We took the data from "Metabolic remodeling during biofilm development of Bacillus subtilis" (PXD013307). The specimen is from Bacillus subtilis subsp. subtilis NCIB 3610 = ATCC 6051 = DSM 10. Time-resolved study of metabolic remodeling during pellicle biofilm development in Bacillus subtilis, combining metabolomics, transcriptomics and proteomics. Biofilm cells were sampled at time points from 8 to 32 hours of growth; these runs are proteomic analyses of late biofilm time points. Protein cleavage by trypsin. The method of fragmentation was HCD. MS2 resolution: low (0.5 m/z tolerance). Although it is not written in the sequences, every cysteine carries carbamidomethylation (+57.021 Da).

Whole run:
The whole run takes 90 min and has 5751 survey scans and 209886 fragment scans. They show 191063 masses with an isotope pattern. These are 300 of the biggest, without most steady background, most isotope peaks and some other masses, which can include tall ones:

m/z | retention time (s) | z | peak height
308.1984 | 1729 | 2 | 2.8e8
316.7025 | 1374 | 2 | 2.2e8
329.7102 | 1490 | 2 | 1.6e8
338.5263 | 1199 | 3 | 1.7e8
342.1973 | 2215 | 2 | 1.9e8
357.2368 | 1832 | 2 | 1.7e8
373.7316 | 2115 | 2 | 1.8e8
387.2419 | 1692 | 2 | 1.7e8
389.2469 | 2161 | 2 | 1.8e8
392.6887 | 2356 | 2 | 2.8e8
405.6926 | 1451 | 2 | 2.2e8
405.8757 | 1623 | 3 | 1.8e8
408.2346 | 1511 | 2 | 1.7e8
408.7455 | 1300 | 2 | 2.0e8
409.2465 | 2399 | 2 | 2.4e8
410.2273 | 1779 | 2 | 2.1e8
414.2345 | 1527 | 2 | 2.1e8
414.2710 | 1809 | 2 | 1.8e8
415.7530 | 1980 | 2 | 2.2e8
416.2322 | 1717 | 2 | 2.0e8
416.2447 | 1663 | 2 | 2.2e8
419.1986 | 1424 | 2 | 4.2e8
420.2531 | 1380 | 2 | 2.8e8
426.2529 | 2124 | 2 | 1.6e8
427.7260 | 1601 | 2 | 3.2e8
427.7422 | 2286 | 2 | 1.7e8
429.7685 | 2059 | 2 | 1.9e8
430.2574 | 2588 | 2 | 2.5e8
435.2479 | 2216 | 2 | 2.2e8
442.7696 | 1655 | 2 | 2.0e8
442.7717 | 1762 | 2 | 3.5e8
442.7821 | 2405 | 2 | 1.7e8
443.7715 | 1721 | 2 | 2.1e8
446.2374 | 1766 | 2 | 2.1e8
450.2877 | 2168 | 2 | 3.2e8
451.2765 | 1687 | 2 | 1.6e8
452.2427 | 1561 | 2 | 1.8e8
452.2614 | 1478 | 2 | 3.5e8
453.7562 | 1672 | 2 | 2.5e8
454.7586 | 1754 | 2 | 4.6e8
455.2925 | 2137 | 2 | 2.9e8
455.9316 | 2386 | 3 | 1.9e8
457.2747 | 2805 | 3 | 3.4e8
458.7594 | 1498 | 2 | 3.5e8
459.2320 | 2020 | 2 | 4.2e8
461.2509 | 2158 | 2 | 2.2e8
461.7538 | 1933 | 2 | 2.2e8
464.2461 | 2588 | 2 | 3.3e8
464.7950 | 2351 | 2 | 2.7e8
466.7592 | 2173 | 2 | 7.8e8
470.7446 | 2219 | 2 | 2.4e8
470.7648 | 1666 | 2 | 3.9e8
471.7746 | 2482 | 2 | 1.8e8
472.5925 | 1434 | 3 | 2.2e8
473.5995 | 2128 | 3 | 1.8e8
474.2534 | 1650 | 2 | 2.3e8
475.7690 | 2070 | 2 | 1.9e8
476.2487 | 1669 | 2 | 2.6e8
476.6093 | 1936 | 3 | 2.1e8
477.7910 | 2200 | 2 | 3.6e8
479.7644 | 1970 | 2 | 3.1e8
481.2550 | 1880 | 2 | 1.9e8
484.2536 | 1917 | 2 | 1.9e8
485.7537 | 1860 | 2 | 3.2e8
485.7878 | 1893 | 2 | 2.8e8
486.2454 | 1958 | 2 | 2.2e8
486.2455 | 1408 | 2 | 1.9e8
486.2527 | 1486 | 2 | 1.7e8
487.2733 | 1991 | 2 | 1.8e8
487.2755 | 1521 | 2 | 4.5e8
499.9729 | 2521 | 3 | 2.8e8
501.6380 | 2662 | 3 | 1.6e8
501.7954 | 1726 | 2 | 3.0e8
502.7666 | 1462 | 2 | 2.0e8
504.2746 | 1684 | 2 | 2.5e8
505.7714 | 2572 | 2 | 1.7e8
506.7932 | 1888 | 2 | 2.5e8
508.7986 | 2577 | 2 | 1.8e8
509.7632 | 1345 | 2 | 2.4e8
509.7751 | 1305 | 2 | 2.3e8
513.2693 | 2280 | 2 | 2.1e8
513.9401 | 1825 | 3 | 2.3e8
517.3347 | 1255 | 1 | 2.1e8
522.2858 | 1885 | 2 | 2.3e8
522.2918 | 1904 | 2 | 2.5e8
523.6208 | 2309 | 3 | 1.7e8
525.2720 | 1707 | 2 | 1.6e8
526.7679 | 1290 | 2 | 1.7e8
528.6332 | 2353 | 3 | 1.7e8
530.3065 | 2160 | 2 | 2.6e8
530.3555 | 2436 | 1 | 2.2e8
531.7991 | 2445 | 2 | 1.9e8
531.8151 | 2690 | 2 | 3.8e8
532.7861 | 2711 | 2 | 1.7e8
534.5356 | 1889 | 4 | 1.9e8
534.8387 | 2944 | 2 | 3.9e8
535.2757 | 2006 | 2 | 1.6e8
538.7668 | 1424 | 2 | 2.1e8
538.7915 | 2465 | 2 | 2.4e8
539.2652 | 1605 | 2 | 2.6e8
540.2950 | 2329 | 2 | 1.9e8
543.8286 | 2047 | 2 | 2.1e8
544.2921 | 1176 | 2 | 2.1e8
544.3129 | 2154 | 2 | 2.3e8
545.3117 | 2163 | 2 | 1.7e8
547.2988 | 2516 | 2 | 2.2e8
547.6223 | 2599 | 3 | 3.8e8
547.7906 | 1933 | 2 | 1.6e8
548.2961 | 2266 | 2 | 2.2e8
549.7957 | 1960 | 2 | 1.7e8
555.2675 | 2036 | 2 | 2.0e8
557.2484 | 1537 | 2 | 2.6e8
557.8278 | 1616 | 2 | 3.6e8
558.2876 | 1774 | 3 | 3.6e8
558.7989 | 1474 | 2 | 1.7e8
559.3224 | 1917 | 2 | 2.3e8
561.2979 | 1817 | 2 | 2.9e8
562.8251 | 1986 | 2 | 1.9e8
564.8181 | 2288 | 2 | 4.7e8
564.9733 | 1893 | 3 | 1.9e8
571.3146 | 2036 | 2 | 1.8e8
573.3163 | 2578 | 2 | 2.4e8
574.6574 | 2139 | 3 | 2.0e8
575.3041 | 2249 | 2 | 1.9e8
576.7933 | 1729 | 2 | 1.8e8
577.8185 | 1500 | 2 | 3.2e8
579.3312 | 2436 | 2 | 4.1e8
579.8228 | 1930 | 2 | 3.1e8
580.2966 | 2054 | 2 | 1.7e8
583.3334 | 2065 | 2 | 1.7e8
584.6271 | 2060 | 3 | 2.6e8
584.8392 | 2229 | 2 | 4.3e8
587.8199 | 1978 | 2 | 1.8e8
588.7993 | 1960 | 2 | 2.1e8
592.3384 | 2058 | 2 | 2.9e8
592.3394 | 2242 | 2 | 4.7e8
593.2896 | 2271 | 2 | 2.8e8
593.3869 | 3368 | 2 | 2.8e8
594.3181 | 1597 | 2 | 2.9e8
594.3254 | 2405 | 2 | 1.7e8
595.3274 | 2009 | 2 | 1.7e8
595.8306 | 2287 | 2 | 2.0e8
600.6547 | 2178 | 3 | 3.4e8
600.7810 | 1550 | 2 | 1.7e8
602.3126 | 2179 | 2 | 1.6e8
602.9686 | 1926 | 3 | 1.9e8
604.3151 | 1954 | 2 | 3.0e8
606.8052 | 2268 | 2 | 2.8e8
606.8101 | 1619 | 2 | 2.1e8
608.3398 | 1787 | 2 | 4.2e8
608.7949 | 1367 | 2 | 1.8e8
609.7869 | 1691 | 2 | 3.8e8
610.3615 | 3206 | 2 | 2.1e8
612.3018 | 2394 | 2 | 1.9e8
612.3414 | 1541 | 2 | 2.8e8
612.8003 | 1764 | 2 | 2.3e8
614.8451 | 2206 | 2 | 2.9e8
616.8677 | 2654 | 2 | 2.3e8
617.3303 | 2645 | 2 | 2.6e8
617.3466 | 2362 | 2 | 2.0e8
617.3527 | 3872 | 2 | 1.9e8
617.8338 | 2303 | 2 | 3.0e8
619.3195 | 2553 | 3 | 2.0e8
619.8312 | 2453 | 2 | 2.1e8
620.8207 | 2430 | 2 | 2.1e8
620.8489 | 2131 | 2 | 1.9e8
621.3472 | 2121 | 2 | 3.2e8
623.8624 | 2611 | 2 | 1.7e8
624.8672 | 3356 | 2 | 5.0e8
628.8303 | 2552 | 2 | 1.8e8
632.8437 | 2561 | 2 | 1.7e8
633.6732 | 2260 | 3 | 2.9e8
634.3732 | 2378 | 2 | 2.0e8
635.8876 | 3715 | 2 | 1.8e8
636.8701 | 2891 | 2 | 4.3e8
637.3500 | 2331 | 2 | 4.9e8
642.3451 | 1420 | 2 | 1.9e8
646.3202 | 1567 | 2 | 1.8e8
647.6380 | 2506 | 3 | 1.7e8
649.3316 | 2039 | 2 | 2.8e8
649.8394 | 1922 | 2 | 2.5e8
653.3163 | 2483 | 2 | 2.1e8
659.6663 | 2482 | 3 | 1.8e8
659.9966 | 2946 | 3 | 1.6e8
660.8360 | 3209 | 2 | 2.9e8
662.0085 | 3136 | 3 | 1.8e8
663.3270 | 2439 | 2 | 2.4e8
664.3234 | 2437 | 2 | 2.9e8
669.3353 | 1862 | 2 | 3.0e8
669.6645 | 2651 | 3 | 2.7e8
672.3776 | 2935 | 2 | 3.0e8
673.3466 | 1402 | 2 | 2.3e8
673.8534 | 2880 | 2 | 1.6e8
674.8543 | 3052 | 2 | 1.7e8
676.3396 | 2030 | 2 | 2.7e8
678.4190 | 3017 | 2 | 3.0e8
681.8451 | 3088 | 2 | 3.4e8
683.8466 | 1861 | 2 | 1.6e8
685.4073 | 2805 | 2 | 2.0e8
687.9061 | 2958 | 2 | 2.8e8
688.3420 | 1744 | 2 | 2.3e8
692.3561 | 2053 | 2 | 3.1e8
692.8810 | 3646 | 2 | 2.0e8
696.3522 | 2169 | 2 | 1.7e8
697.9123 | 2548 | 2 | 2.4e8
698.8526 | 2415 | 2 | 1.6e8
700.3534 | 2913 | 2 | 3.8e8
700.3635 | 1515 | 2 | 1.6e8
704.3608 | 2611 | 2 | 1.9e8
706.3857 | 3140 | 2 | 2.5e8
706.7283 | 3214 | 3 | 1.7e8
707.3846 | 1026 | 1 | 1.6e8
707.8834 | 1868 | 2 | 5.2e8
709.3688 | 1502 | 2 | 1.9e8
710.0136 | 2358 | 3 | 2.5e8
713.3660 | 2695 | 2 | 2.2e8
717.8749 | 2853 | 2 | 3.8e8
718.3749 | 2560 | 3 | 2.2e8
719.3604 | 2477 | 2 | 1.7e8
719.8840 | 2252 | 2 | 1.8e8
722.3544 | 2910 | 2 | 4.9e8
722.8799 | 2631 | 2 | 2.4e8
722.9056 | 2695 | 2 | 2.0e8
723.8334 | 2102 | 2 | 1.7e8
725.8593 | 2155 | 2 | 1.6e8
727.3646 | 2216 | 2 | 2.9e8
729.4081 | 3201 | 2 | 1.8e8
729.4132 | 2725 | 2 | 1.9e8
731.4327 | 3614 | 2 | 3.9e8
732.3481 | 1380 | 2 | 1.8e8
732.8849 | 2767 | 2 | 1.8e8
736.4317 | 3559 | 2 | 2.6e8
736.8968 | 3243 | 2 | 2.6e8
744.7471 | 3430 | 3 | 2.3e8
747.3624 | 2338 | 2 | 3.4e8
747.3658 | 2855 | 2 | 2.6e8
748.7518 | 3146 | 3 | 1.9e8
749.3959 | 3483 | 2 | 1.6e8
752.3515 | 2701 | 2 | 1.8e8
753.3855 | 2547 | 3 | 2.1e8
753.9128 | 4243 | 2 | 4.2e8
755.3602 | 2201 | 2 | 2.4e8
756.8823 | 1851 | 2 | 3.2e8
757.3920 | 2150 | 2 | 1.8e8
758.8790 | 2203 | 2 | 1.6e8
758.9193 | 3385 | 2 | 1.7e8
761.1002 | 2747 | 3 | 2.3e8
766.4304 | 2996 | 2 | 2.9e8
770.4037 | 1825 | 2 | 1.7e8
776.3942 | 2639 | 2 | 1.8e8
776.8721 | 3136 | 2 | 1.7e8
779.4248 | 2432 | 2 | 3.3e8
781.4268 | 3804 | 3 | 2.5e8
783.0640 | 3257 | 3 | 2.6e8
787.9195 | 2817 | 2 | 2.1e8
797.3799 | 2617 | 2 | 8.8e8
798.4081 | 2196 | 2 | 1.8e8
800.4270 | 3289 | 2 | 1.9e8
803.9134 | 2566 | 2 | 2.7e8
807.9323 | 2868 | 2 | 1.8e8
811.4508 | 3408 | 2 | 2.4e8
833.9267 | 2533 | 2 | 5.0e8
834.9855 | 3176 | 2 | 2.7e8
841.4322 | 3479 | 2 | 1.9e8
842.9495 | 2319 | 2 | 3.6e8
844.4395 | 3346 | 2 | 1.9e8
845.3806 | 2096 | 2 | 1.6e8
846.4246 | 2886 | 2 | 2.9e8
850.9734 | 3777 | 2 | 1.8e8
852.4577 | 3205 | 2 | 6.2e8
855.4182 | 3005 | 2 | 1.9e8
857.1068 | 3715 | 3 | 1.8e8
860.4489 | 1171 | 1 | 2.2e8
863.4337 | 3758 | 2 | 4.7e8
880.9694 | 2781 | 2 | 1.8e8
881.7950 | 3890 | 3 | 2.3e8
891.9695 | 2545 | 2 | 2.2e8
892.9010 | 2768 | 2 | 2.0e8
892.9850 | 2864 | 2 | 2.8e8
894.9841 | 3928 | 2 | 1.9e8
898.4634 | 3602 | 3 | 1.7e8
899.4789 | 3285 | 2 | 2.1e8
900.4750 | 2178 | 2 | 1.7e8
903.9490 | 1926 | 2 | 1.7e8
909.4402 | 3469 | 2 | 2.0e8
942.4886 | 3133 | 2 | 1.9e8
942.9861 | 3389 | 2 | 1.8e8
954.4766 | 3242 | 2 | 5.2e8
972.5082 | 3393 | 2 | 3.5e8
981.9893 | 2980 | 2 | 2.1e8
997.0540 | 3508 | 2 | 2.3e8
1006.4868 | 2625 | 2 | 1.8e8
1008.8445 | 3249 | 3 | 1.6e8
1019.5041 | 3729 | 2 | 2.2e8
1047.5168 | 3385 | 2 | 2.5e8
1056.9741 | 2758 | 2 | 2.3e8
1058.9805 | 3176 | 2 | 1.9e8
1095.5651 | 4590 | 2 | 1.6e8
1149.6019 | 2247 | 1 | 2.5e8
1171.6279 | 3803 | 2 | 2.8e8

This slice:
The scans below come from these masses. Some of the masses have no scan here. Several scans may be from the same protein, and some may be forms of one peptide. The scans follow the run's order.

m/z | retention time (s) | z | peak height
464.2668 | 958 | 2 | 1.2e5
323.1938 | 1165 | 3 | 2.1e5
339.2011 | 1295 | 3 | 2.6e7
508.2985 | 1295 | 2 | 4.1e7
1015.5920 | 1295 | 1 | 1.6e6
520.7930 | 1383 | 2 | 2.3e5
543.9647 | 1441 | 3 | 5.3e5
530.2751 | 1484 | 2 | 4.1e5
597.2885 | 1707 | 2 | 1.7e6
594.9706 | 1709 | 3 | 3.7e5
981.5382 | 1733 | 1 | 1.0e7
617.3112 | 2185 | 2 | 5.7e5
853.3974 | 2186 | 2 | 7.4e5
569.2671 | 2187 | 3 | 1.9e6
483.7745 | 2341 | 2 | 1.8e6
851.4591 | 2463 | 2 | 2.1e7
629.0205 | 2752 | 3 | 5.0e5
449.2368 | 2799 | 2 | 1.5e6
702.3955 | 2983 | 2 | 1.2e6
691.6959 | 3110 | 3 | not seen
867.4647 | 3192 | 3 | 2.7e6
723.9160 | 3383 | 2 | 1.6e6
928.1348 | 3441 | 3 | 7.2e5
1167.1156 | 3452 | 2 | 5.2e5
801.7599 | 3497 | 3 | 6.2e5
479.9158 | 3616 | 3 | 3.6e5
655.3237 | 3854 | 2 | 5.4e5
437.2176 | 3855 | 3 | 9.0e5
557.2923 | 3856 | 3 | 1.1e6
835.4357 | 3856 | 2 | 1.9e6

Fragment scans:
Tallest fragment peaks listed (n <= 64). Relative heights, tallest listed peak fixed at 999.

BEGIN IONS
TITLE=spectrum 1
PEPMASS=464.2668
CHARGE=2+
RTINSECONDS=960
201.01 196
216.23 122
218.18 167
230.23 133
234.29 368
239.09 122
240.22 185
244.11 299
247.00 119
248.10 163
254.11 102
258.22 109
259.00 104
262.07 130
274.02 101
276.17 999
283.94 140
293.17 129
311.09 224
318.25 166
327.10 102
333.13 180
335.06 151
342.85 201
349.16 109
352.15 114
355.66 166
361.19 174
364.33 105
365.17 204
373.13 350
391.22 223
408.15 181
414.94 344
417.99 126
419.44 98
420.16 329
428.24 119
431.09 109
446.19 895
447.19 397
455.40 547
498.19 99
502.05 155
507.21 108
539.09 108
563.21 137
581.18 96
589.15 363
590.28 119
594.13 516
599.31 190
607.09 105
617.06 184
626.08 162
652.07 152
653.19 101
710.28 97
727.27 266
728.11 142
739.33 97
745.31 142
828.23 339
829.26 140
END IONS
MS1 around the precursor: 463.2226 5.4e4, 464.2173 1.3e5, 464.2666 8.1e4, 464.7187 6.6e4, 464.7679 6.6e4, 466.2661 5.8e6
Sequence: VTQTHITK
Reliability: high, 99%
What each peak is: b(2) (201.01); y(2) (248.10); b(3)-H2O (311.09); y(3) (361.19); y(7)++ (414.94); prec-H2O++ (455.40); y(4) (498.19); y(5) (599.31); y(6)-NH3 (710.28); y(6) (727.27); y(6) M+1 (728.11); y(7) (828.23); y(7) M+1 (829.26)

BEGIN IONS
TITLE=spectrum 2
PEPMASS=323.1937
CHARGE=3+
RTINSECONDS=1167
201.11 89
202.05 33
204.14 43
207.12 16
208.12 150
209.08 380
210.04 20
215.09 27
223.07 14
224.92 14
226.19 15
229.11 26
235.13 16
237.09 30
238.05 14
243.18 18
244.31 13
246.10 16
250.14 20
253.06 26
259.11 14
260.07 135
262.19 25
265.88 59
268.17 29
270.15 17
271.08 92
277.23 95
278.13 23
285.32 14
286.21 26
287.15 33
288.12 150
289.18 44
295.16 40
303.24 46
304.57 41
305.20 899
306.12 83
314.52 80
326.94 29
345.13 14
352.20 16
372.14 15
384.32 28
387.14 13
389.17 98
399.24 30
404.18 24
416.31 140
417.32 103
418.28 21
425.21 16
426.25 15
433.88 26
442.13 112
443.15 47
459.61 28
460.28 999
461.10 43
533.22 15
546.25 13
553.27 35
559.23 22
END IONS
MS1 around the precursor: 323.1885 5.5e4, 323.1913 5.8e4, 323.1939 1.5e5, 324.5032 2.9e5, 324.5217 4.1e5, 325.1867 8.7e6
Sequence: TVDVHIKR
Reliability: high, 99%
What each peak is: b(2) (201.11); b(4)++ (208.12); y(3)++ (209.08); a(3) (288.12); y(2) (303.24); y(3) (416.31); y(4) (553.27)

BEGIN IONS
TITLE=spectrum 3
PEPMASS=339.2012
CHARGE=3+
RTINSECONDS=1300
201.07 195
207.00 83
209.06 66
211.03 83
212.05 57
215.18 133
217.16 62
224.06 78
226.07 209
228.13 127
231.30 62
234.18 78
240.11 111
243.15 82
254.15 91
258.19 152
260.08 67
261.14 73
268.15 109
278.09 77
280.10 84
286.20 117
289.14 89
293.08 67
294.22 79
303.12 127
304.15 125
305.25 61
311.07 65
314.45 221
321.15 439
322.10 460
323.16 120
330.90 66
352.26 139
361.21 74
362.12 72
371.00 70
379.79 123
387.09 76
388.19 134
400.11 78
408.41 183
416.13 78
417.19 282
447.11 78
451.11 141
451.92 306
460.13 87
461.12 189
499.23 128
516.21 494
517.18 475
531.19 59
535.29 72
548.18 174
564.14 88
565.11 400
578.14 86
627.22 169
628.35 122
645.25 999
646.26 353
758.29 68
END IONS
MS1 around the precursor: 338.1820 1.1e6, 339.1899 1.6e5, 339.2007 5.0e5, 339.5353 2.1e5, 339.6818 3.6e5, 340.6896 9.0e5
Sequence: LSGIEVNRK
Reliability: high, 99%
What each peak is: b(2) (201.07); y(3)++ (209.06); b(3)-H2O (240.11); y(2) (303.12); y(6)++ (379.79); y(7)++ (408.41); y(3) (417.19); y(8)++ (451.92); y(4)-NH3 (499.23); y(4) (516.21); y(5) (645.25); y(5) M+1 (646.26); y(6) (758.29)

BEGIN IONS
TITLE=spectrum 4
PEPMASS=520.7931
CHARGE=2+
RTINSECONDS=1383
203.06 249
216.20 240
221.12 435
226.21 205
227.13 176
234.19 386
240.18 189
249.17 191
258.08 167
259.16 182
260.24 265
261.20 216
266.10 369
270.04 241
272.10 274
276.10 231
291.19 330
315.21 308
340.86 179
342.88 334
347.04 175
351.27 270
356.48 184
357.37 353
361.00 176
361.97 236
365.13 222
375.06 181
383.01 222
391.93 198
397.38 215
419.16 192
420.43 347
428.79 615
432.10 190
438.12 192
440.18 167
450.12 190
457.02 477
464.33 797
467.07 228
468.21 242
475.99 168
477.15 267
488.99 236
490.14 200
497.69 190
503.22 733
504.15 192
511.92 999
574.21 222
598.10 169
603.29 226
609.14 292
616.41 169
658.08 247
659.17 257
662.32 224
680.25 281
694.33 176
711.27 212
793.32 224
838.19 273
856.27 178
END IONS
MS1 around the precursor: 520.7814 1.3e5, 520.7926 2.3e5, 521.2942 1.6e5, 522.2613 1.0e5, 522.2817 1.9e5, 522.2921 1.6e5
Sequence: LAK(+70.04)GYFGSK
Reliability: fairly high, 90%
What each peak is: y(2)-H2O (216.20); y(2) (234.19); y(3) (291.19); b(3)-H2O (365.13); y(7)++ (428.79); y(4) (438.12); b(4) (440.18); y(8)++ (464.33); prec-H2O++ (511.92); b(5) (603.29)

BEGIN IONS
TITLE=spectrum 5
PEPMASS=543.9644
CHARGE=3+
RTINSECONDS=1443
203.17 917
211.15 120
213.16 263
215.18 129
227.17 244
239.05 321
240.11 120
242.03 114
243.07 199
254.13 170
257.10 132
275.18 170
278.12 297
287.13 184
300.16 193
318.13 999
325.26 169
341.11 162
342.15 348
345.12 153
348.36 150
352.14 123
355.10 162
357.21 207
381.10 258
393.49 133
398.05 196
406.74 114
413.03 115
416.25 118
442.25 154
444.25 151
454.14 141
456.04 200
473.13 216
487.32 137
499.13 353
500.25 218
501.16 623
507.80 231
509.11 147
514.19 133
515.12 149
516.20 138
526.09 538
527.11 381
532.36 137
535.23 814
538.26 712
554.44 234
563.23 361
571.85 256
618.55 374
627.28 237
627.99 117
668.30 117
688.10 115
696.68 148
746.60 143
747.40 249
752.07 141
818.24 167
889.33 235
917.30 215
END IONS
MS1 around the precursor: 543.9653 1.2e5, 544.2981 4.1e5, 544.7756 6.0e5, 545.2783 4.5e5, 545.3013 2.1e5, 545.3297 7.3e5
Sequence: HTLYK(+70.04)VANQQVMK
Reliability: medium, 75%
What each peak is: a(2) (211.15); b(2) (239.05); y(2) (278.12); b(3) (352.14); b(5)++ (357.21); b(6)++ (406.74); b(7)++ (442.25); y(4)-H2O or a(4) (487.32); b(8)++ (499.13); b(4) (515.12); prec-H2O+++ (538.26); b(9)++ (563.23); b(10)-H2O++ (618.55); b(10)++ (627.28); y(11)++ (696.68); y(6) (747.40); y(7) (818.24)

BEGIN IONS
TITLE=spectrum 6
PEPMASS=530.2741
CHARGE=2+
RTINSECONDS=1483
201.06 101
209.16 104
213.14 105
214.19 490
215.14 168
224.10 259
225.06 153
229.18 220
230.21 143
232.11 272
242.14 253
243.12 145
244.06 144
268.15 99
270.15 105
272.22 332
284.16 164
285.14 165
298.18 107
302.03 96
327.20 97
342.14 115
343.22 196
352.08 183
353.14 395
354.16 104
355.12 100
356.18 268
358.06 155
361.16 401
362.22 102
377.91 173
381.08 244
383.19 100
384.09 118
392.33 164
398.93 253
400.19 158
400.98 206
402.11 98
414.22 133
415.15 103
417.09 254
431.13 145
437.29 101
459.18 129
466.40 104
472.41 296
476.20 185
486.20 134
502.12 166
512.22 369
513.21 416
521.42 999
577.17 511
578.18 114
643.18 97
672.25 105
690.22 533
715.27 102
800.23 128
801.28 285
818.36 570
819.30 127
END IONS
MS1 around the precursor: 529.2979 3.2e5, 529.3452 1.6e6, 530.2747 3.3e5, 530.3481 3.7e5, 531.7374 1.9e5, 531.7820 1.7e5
Sequence: QIQLTDEGR
Reliability: high, 99%
What each peak is: a(2) or y(2)-H2O (214.19); b(2)-H2O (224.10); y(2) (232.11); b(2) (242.14); a(3) (342.14); b(3)-H2O (352.08); b(3)-NH3 (353.14); b(3)-NH3 M+1 (354.16); y(3) (361.16); y(3) M+1 (362.22); y(4)-NH3 (459.18); y(4) (476.20); prec-H2O++ (521.42); y(5) (577.17); y(5) M+1 (578.18); y(6) (690.22); y(7) (818.36); y(7) M+1 (819.30)

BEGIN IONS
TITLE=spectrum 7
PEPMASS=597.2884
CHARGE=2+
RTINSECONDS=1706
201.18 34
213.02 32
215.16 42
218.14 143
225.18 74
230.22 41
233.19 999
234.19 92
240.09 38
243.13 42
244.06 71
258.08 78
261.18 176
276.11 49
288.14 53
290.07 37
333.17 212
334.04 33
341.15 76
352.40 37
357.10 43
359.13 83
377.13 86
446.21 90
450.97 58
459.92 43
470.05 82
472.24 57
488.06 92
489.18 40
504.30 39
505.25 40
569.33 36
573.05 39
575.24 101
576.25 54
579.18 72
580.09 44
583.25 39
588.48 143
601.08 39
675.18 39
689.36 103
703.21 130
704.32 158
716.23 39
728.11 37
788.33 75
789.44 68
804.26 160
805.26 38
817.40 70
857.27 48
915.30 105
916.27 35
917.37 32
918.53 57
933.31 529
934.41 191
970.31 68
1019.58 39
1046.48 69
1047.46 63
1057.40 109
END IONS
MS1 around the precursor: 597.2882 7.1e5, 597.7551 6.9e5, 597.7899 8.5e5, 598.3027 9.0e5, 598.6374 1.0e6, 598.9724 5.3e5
Sequence: FIEDNEIDAK
Reliability: high, 99%
What each peak is: y(2)-NH3 (201.18); y(2) (218.14); a(2) (233.19); b(2)-H2O (243.13); b(2) (261.18); y(5)++ (288.14); y(3) (333.17); y(4) (446.21); b(4) (505.25); y(5) (575.24); prec-H2O++ (588.48); y(6) (689.36); y(7) (804.26); y(7) M+1 (805.26); y(8)-H2O (915.30); y(8) (933.31); y(8) M+1 (934.41); y(9) (1046.48); b(9) (1047.46)

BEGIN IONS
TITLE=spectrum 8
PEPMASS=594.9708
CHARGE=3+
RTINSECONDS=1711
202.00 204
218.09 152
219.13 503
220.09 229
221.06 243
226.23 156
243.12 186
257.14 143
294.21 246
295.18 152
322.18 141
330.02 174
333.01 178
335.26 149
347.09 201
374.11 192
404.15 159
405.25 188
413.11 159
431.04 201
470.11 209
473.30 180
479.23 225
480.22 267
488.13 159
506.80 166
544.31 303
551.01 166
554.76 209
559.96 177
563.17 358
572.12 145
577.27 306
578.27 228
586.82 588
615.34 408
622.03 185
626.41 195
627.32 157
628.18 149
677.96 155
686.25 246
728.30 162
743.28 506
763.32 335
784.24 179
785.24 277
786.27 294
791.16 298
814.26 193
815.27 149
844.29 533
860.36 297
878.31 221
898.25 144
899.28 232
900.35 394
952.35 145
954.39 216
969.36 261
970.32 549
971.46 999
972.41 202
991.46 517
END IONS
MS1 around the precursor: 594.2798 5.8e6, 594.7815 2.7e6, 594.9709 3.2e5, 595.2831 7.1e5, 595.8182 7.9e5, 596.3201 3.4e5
Sequence: no reliable match

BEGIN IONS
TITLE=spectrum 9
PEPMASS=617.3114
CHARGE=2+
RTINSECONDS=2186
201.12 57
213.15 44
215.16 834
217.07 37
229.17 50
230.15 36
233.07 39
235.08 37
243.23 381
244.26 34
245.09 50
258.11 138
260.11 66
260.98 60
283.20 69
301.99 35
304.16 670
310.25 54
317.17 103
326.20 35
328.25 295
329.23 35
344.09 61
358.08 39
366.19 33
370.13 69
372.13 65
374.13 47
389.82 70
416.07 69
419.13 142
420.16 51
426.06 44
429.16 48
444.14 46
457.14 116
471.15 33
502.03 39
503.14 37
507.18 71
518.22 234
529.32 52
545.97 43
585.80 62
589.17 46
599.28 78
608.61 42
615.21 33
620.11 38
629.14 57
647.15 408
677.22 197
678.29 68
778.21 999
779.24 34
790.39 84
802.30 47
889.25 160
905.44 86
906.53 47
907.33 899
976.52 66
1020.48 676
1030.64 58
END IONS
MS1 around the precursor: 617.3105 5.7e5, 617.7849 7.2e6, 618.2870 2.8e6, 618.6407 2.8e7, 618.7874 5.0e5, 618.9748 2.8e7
Sequence: AGEADIGLSCLK
Reliability: fairly high, 90%
What each peak is: b(3) (258.11); y(2) (260.11); a(5) (416.07); y(3) (420.16); b(5)-H2O (426.06); b(5) (444.14); y(4) (507.18); y(6) (677.22); y(6) M+1 (678.29); y(7) (790.39); y(8) (905.44); y(8) M+1 (906.53); y(9) (976.52)

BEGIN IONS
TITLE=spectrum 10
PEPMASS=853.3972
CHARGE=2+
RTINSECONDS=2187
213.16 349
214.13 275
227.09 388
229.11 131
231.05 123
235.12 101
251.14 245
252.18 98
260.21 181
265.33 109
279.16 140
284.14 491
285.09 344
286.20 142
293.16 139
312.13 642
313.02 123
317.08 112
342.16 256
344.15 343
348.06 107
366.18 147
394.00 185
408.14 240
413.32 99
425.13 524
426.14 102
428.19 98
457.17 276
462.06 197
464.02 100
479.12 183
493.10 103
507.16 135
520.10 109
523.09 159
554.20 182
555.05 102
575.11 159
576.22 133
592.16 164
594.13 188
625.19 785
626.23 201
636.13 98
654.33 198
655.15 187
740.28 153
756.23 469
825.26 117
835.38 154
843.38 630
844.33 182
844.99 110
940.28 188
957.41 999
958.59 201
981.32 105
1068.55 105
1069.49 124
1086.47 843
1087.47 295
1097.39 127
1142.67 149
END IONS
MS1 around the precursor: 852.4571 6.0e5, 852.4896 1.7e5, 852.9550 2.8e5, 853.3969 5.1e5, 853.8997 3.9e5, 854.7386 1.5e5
Sequence: LLDDYENSMAELHR
Reliability: high, 99%
What each peak is: b(2) (227.09); y(2) (312.13); b(3) (342.16); y(3)-NH3 (408.14); y(3) (425.13); y(3) M+1 (426.14); b(4) (457.17); y(4) (554.20); a(5) (592.16); y(5) or y(10)++ (625.19); y(12)++ (740.28); y(6) (756.23); a(7) (835.38); y(7) (843.38); y(8) (957.41); y(8) M+1 (958.59); y(9) (1086.47); y(9) M+1 (1087.47)

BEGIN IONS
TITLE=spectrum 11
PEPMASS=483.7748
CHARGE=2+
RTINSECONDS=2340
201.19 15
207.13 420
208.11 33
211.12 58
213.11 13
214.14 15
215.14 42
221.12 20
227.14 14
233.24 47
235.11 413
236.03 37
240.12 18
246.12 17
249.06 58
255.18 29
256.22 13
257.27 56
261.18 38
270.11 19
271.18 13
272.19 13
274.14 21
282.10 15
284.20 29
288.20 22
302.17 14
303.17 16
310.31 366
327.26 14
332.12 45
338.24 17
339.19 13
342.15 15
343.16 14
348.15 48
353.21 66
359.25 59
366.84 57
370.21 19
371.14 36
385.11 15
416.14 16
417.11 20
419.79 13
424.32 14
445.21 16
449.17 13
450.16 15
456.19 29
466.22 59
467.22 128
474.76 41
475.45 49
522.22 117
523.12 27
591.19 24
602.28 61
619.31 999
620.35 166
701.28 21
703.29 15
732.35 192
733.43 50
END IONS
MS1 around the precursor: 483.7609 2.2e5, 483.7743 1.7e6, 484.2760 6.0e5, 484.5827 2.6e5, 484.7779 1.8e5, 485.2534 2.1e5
Sequence: AYLPYALR
Reliability: high, 99%
What each peak is: a(2) (207.13); b(2) (235.11); y(2) (288.20); y(5)++ (310.31); b(3) (348.15); y(3) (359.25); prec-H2O++ (474.76); y(4) (522.22); y(4) M+1 (523.12); y(5)-NH3 (602.28); y(5) (619.31); y(5) M+1 (620.35); y(6) (732.35); y(6) M+1 (733.43)

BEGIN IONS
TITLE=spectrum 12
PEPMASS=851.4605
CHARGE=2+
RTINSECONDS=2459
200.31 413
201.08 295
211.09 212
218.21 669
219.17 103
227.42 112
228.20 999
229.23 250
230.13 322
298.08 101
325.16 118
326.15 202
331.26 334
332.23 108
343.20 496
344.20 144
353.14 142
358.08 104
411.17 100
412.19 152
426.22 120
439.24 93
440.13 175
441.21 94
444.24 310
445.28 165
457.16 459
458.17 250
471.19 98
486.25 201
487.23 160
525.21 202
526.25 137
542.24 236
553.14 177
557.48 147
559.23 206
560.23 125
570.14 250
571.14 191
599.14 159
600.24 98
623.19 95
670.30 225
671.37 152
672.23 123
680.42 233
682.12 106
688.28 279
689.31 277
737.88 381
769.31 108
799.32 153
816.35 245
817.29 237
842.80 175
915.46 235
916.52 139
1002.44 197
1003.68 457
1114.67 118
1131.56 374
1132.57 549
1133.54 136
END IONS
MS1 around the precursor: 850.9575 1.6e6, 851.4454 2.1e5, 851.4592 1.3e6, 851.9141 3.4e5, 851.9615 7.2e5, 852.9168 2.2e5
Sequence: none found

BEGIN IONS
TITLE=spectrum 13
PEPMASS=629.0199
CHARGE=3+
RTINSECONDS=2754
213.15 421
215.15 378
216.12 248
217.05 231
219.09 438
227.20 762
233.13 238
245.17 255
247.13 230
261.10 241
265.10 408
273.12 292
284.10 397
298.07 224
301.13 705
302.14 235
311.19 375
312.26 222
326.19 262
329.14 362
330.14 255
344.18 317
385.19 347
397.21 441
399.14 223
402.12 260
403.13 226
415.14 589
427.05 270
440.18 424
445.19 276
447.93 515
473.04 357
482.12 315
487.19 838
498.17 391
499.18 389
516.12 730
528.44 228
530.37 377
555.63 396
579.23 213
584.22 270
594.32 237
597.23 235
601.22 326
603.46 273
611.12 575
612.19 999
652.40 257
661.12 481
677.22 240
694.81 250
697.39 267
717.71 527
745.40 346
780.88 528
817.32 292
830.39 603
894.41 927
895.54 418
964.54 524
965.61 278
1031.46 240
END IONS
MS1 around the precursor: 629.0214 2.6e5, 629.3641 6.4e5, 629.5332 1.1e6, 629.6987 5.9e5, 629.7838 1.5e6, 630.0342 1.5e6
Sequence: TAETLFLSQPTVTVHIK
Reliability: high, 99%
What each peak is: y(3) (397.21); y(7)++ (399.14); y(8)++ (447.93); b(5) (516.12); y(10)++ (555.63); y(5)-H2O (579.23); y(5) (597.23); y(11)++ (612.19); b(14)++ (745.40); y(8) (894.41); y(8) M+1 (895.54)

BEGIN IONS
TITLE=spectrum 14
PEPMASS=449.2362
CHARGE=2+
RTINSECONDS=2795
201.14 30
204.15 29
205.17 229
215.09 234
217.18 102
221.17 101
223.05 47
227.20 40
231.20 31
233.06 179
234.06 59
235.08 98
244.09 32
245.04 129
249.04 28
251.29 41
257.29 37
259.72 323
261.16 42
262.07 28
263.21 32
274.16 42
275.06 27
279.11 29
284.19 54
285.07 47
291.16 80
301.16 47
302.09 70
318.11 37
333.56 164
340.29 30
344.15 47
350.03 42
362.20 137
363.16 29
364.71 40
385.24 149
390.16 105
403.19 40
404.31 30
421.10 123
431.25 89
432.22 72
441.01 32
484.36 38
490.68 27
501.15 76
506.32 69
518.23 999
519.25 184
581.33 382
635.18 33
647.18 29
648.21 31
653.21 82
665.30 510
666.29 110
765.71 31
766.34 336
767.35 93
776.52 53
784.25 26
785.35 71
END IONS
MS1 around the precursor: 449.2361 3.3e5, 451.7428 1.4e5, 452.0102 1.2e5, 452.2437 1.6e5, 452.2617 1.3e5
Sequence: MTFPFVR
Reliability: fairly high, 90%
What each peak is: a(2) (205.17); b(2)-H2O (215.09); b(2) (233.06); y(4)++ (259.72); y(2) (274.16); b(3)-H2O (362.20); b(3)-H2O M+1 (363.16); y(3)-H2O (403.19); y(3) (421.10); y(4) (518.23); y(4) M+1 (519.25); y(5) (665.30); y(5) M+1 (666.29); y(6) (766.34); y(6) M+1 (767.35)

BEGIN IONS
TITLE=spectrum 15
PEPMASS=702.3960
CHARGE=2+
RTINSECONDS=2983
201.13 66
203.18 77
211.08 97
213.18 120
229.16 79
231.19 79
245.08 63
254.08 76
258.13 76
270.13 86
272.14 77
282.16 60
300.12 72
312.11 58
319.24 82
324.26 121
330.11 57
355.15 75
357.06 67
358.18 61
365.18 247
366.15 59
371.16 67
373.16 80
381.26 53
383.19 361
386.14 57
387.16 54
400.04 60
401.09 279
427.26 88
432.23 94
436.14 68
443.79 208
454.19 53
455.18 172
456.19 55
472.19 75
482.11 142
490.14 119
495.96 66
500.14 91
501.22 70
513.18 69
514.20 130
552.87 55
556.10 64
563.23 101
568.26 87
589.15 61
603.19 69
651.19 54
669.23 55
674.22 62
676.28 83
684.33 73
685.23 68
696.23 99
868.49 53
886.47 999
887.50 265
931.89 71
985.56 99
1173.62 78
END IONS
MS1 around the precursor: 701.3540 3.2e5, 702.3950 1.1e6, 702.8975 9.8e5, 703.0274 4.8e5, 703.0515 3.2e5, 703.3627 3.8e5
Sequence: ETSTVPIIMLTAK
Reliability: high, 99%
What each peak is: y(2)-NH3 (201.13); a(2) (203.18); b(2)-H2O (213.18); b(2) (231.19); b(3)-H2O (300.12); y(3) (319.24); b(4)-H2O (401.09); y(4) (432.23); y(8)++ (443.79); a(5) (490.14); b(5)-H2O (500.14); y(5) (563.23); y(6) (676.28); y(8)-H2O (868.49); y(8) (886.47); y(8) M+1 (887.50); y(9) (985.56); y(11) (1173.62)

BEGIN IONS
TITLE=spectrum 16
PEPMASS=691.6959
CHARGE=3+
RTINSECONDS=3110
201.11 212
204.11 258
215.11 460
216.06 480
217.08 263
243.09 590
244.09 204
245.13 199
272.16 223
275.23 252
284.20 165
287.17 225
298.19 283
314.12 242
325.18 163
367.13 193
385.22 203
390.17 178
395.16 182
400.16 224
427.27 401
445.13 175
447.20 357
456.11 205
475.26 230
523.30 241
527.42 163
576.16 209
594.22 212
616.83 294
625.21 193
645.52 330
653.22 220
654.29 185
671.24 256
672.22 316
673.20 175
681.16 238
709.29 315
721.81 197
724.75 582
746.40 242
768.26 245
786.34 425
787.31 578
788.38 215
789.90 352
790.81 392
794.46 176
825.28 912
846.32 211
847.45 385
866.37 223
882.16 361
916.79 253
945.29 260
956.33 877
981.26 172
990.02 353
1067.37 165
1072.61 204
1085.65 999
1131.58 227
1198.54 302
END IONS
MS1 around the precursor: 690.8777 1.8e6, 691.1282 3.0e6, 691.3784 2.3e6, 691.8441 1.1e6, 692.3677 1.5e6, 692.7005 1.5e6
Sequence: LASEDKPFLYTVWGVGYK
Reliability: fairly high, 90%
What each peak is: b(3) (272.16); y(3) (367.13); y(5) (523.30); y(6) (709.29); y(16)++ (945.29); y(9) (1072.61)

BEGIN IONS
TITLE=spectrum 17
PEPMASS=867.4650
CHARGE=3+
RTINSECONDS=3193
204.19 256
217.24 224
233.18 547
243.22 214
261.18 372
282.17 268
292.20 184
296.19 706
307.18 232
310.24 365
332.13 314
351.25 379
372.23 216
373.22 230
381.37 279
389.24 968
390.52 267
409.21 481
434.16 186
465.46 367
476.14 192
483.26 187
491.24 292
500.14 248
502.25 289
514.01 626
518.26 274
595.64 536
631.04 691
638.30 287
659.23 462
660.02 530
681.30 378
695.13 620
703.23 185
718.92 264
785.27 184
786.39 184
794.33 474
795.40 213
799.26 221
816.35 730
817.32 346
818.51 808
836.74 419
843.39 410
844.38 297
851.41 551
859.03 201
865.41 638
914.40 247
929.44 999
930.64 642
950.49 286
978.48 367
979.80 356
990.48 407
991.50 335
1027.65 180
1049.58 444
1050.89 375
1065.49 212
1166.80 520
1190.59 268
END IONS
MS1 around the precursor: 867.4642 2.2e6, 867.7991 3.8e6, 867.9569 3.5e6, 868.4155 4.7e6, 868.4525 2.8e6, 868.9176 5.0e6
Sequence: IPYQSVQLPYAGAYAIALYENKK
Reliability: fairly high, 90%
What each peak is: y(3)-NH3 (372.23); y(3) (389.24); y(4)-H2O (500.14); b(4) (502.25); y(4) (518.26); b(11)++ (631.04); y(17)+++ (638.30); b(12)++ (659.23); y(5) (681.30); b(13)++ (695.13); y(6) (794.33); y(6) M+1 (795.40); b(7)-NH3 (799.26); b(7) (816.35); b(7) M+1 (817.32); y(15)++ (836.74); y(7) (865.41); b(8) (929.44); y(8) (978.48); y(9) (1049.58)

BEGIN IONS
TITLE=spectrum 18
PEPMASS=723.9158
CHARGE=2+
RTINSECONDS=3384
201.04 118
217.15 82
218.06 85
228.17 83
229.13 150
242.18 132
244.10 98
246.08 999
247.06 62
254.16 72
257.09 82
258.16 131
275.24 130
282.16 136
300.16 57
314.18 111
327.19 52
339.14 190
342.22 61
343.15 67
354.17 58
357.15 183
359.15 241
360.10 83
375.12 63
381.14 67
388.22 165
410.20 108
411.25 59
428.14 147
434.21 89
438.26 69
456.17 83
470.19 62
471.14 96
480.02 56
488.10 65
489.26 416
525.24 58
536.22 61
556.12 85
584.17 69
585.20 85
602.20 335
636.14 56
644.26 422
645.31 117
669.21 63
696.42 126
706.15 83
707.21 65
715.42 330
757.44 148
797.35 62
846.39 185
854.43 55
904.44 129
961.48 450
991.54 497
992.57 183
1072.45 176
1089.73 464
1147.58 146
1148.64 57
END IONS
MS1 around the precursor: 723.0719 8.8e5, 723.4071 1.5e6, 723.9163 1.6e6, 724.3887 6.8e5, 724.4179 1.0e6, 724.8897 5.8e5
Sequence: EGLGVSFLPLSTVK
Reliability: high, 99%
What each peak is: y(2)-H2O (228.17); y(2)-NH3 (229.13); y(2) (246.08); b(3)-H2O (282.16); b(3) (300.16); b(4)-H2O (339.14); b(4) (357.15); a(5) (428.14); y(4) (434.21); b(5)-H2O (438.26); b(5) (456.17); b(6)-H2O (525.24); y(6) (644.26); y(6) M+1 (645.31); y(7) (757.44); y(8) (904.44); y(9) (991.54); y(9) M+1 (992.57); y(11) (1147.58); y(11) M+1 (1148.64)

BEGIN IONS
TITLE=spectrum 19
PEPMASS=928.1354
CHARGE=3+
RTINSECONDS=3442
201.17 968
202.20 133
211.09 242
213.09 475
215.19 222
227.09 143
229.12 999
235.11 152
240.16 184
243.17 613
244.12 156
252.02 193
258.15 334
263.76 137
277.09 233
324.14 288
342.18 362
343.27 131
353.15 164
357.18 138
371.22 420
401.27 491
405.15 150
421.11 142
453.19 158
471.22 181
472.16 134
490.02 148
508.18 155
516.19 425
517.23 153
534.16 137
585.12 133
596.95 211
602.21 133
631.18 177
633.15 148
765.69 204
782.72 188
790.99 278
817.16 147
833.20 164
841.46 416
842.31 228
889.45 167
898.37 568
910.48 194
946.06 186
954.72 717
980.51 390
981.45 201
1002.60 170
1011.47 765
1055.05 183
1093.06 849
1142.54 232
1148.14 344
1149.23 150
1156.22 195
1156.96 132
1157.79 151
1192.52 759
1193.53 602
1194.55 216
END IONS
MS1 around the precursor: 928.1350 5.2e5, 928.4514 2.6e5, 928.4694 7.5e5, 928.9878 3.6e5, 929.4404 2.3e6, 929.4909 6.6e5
Sequence: EVLEQYLLLTHNHPDYWDDLLR
Reliability: high, 99%
What each peak is: a(2) or y(3)++ (201.17); b(2)-H2O (211.09); b(2) (229.12); b(3)-H2O (324.14); b(3) (342.18); y(3) (401.27); b(4)-H2O (453.19); b(4) (471.22); y(4) (516.19); y(4) M+1 (517.23); y(9)++ (596.95); y(12)++ (790.99); y(13)++ (841.46); y(14)++ (898.37); y(15)++ (954.72); y(7) (980.51); y(7) M+1 (981.45); y(16)++ (1011.47); y(9) (1192.52); y(9) M+1 (1193.53)

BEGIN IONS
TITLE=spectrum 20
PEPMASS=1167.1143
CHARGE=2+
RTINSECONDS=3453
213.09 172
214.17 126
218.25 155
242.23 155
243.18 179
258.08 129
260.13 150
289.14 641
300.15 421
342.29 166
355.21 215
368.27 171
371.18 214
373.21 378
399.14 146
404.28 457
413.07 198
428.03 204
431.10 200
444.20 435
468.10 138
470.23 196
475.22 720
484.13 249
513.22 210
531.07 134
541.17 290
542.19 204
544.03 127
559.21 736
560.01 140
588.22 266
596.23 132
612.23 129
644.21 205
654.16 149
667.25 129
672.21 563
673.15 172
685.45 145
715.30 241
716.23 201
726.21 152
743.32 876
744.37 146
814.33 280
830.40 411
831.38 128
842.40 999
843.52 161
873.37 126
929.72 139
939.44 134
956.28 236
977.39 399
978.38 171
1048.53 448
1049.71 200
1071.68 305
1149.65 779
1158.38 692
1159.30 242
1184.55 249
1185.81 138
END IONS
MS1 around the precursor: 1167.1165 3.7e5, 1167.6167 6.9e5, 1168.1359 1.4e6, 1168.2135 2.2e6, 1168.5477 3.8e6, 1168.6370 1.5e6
Sequence: KMLADLAVNDLTAFNQLADAAK
Reliability: high, 99%
What each peak is: b(2) (260.13); y(3) (289.14); b(3)-H2O (355.21); b(3) (373.21); y(4) (404.28); b(4) (444.20); y(5) (475.22); b(5)-H2O (541.17); b(5) (559.21); b(5) M+1 (560.01); y(6) (588.22); b(6) (672.21); b(6) M+1 (673.15); a(7) (715.30); b(7) (743.32); b(7) M+1 (744.37); a(8) (814.33); y(8) (830.40); b(8) (842.40); b(8) M+1 (843.52); b(9)-NH3 (939.44); y(9) (977.39); y(9) M+1 (978.38); y(10) (1048.53); y(10) M+1 (1049.71); b(10) (1071.68); y(11) (1149.65); prec-H2O++ (1158.38); b(11) (1184.55)

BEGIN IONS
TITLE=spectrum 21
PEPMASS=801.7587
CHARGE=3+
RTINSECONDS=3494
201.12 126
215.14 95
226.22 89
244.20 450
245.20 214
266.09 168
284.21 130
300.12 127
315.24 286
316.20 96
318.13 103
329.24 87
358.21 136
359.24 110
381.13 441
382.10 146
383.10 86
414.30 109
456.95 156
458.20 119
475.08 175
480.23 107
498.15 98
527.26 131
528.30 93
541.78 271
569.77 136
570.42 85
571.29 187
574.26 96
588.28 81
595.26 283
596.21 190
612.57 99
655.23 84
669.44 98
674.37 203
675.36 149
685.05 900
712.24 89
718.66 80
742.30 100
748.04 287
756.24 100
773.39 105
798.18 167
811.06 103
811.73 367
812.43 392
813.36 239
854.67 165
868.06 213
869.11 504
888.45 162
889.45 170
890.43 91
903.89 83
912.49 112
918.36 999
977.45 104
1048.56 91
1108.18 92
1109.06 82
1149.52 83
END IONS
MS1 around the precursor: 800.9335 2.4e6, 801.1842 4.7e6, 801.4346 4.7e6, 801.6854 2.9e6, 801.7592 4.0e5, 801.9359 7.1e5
Compared with scan 20, this peptide measures about 70.04 Da heavier. Recurring here: scan 20's y(5), y(6), y(9), y(10) and y(11). Shifted by that mass: that scan's b(6) to 742.30, b(8) to 912.49.
Sequence: K(+70.04)MLADLAVNDLTAFNQLADAAK
Reliability: fairly high, 85%
What each peak is: y(2)-NH3 (201.12); b(5)++ (315.24); b(8)++ (456.95); y(5) (475.08); y(6)-H2O (570.42); b(10)++ or y(6)-NH3 (571.29); y(6) (588.28); b(6) (742.30); y(8)-H2O (812.43); y(17)++ (888.45); b(8) (912.49); y(9) (977.45); y(10) (1048.56); y(11) (1149.52)

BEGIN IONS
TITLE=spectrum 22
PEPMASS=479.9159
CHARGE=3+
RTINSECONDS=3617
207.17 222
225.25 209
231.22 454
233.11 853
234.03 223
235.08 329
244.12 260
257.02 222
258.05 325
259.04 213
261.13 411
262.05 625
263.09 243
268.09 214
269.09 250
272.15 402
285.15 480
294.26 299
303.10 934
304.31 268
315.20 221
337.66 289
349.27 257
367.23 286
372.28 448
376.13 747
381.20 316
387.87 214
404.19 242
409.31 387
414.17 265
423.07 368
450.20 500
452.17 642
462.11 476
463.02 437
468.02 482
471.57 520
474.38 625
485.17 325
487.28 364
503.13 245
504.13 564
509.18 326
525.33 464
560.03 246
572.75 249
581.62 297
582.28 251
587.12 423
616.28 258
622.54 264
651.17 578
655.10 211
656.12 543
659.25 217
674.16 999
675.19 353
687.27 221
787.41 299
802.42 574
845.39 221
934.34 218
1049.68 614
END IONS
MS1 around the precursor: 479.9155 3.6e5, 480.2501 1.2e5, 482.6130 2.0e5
Sequence: KFLDFLSHFHF
Reliability: high, 99%
What each peak is: b(2)-H2O (258.05); y(4)++ (294.26); y(2) (303.10); y(5)++ (337.66); y(3) (450.20); y(7)++ (468.02); b(4) (504.13); y(8)++ (525.33); y(9)-H2O++ (572.75); y(9)++ (581.62); y(4) (587.12); b(5) (651.17); y(10)++ (655.10); y(5) (674.16); y(5) M+1 (675.19); y(7) (934.34)

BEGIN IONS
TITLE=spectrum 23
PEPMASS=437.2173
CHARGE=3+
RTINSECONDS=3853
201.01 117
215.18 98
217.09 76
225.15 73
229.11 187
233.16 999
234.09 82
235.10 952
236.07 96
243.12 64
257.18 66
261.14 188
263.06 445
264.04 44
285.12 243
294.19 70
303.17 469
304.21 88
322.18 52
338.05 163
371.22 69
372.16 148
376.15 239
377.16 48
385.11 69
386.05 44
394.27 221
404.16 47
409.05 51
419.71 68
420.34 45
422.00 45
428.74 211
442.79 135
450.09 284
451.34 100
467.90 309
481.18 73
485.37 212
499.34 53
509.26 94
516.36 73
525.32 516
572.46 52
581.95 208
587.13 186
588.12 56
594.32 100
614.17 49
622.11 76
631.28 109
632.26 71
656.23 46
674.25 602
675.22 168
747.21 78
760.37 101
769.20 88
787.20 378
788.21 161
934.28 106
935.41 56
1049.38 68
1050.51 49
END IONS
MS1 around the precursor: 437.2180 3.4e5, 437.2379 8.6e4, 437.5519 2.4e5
Relative to scan 22, this peptide measures about 128.10 Da lighter. The peaks in common include scan 22's y(4), y(4)++, y(5), y(5)++, y(7), y(7)++, y(8)++ and y(9)++. Moved by the same mass: scan 22's b(4) to 376.15 (b(3) here).
Sequence: FLDFLSHFHF
Reliability: high, 99%
What each peak is: a(2) (233.16); b(2)-H2O (243.12); b(2) (261.14); y(6)+++ (263.06); y(2)-H2O (285.12); y(4)++ (294.19); y(2) (303.17); y(5)++ (338.05); b(3) (376.15); b(3) M+1 (377.16); y(6)++ (394.27); y(3) (450.09); y(7)++ (467.90); y(8)++ (525.32); y(9)++ (581.95); y(4) (587.13); y(4) M+1 (588.12); y(5)-H2O (656.23); y(5) (674.25); y(5) M+1 (675.22); y(6) (787.20); y(6) M+1 (788.21); y(7) (934.28); y(7) M+1 (935.41); y(8) (1049.38); y(8) M+1 (1050.51)

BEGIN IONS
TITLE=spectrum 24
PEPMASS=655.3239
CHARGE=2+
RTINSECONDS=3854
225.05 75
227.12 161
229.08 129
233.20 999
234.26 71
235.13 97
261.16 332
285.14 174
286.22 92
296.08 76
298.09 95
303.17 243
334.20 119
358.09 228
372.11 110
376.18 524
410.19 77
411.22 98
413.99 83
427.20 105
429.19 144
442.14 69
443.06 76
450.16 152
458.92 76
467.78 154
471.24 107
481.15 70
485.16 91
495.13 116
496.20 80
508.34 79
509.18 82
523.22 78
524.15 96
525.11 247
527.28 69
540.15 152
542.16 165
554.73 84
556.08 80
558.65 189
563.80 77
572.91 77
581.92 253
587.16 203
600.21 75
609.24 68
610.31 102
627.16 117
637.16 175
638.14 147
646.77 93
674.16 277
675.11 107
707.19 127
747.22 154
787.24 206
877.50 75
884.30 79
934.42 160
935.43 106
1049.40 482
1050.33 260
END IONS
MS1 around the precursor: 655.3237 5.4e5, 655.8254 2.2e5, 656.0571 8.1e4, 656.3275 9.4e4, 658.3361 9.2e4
Same neutral mass as scan 23, in a different charge state and at about the same time. The peaks in common include scan 23's y(3), y(4), y(5), y(6), y(7), y(7)++, y(8) and y(9)++.
Sequence: FLDFLSHFHF
Reliability: high, 99%
What each peak is: a(2) (233.20); b(2) (261.16); y(2)-H2O (285.14); y(2) (303.17); b(3)-H2O (358.09); b(3) (376.18); y(3) (450.16); y(7)-H2O++ (458.92); y(7)++ (467.78); a(4) (495.13); b(4) (523.22); y(9)++ (581.92); y(4) (587.16); y(5) (674.16); y(5) M+1 (675.11); y(6) (787.24); y(7) (934.42); y(7) M+1 (935.43); y(8) (1049.40); y(8) M+1 (1050.33)

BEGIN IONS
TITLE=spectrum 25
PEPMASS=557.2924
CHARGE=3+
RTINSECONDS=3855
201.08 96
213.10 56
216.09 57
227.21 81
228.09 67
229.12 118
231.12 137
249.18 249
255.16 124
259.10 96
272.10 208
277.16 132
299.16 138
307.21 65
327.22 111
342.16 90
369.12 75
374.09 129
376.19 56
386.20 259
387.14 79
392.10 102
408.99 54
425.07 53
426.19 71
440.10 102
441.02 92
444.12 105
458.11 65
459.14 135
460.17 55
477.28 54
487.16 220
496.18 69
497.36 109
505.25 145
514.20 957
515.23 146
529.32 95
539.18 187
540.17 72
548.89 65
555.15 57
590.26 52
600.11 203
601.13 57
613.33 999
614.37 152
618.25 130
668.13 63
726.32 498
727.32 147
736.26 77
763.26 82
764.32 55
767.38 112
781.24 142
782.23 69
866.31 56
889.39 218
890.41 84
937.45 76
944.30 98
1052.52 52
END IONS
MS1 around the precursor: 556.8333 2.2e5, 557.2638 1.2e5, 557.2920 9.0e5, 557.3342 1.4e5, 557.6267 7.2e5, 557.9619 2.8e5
Sequence: EFDLLYYLVQNPR
Reliability: high, 99%
What each peak is: b(2)-H2O (259.10); y(2) (272.10); b(2) (277.16); y(5)++ (307.21); y(3)-NH3 (369.12); b(3)-H2O (374.09); y(3) (386.20); y(3) M+1 (387.14); b(3) (392.10); b(4)-H2O (487.16); y(4)-H2O (496.18); b(4) (505.25); y(4) (514.20); y(4) M+1 (515.23); b(8)++ (529.32); a(5) (590.26); y(5) (613.33); y(5) M+1 (614.37); b(5) (618.25); y(6) (726.32); y(6) M+1 (727.32); b(6)-H2O (763.26); b(6) (781.24); b(6) M+1 (782.23); y(7) (889.39); y(7) M+1 (890.41); b(7) (944.30); y(8) (1052.52)

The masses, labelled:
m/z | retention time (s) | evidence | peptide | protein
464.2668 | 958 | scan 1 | VTQTHITK | citR
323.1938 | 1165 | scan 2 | TVDVHIKR | yclJ
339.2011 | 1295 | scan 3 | LSGIEVNRK | rplT
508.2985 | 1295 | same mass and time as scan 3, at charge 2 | LSGIEVNRK | rplT
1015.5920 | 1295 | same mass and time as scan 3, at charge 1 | LSGIEVNRK | rplT
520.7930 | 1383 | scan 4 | LAK(+70.04)GYFGSK | rplT
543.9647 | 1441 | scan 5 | HTLYK(+70.04)VANQQVMK (uncertain) | rplT, if the peptide is right
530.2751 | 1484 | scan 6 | QIQLTDEGR | citR
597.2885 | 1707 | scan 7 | FIEDNEIDAK | citR
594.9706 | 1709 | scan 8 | unknown | -
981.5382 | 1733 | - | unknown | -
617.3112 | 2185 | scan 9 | AGEADIGLSCLK | citR
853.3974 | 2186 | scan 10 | LLDDYENSMAELHR | citR
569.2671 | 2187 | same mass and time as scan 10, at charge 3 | LLDDYENSMAELHR | citR
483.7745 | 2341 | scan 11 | AYLPYALR | citR
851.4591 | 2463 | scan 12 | unknown | -
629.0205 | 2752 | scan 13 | TAETLFLSQPTVTVHIK | citR
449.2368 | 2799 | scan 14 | MTFPFVR | citR
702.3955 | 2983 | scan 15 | ETSTVPIIMLTAK | yclJ
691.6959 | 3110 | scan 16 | LASEDKPFLYTVWGVGYK | yclJ
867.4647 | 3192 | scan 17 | IPYQSVQLPYAGAYAIALYENKK | citR
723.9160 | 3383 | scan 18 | EGLGVSFLPLSTVK | citR
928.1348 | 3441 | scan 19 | EVLEQYLLLTHNHPDYWDDLLR | citR
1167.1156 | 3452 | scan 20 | KMLADLAVNDLTAFNQLADAAK | rplT
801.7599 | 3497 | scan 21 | K(+70.04)MLADLAVNDLTAFNQLADAAK | rplT
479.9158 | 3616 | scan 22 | KFLDFLSHFHF | citR
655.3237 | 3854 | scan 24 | FLDFLSHFHF | citR
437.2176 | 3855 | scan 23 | FLDFLSHFHF | citR
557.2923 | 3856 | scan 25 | EFDLLYYLVQNPR | yclJ
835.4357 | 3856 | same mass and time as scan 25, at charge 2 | EFDLLYYLVQNPR | yclJ

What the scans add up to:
- Scans 1, 6, 7, 9, 10, 11, 13, 14, 17, 18, 19, 22, 23 and 24: 13 peptides of HTH-type transcriptional regulator CitR (citR, P39127). These scans cover residues 21-37, 54-84, 138-149, 175-206, 210-216, 220-227, 232-245, 256-278 and 281-291 of its 291 residues.
- Scans 2, 15, 16 and 25: 4 peptides of Uncharacterized transcriptional regulatory protein YclJ (yclJ, P94413). These scans cover residues 68-80, 159-171, 194-201 and 206-223 of its 227 residues.
- Scans 3, 4, 20 and 21: 3 peptides of Large ribosomal subunit protein bL20 (rplT, P55873). These scans cover residues 20-28 and 85-114 of its 119 residues. Scan 5 may belong here too.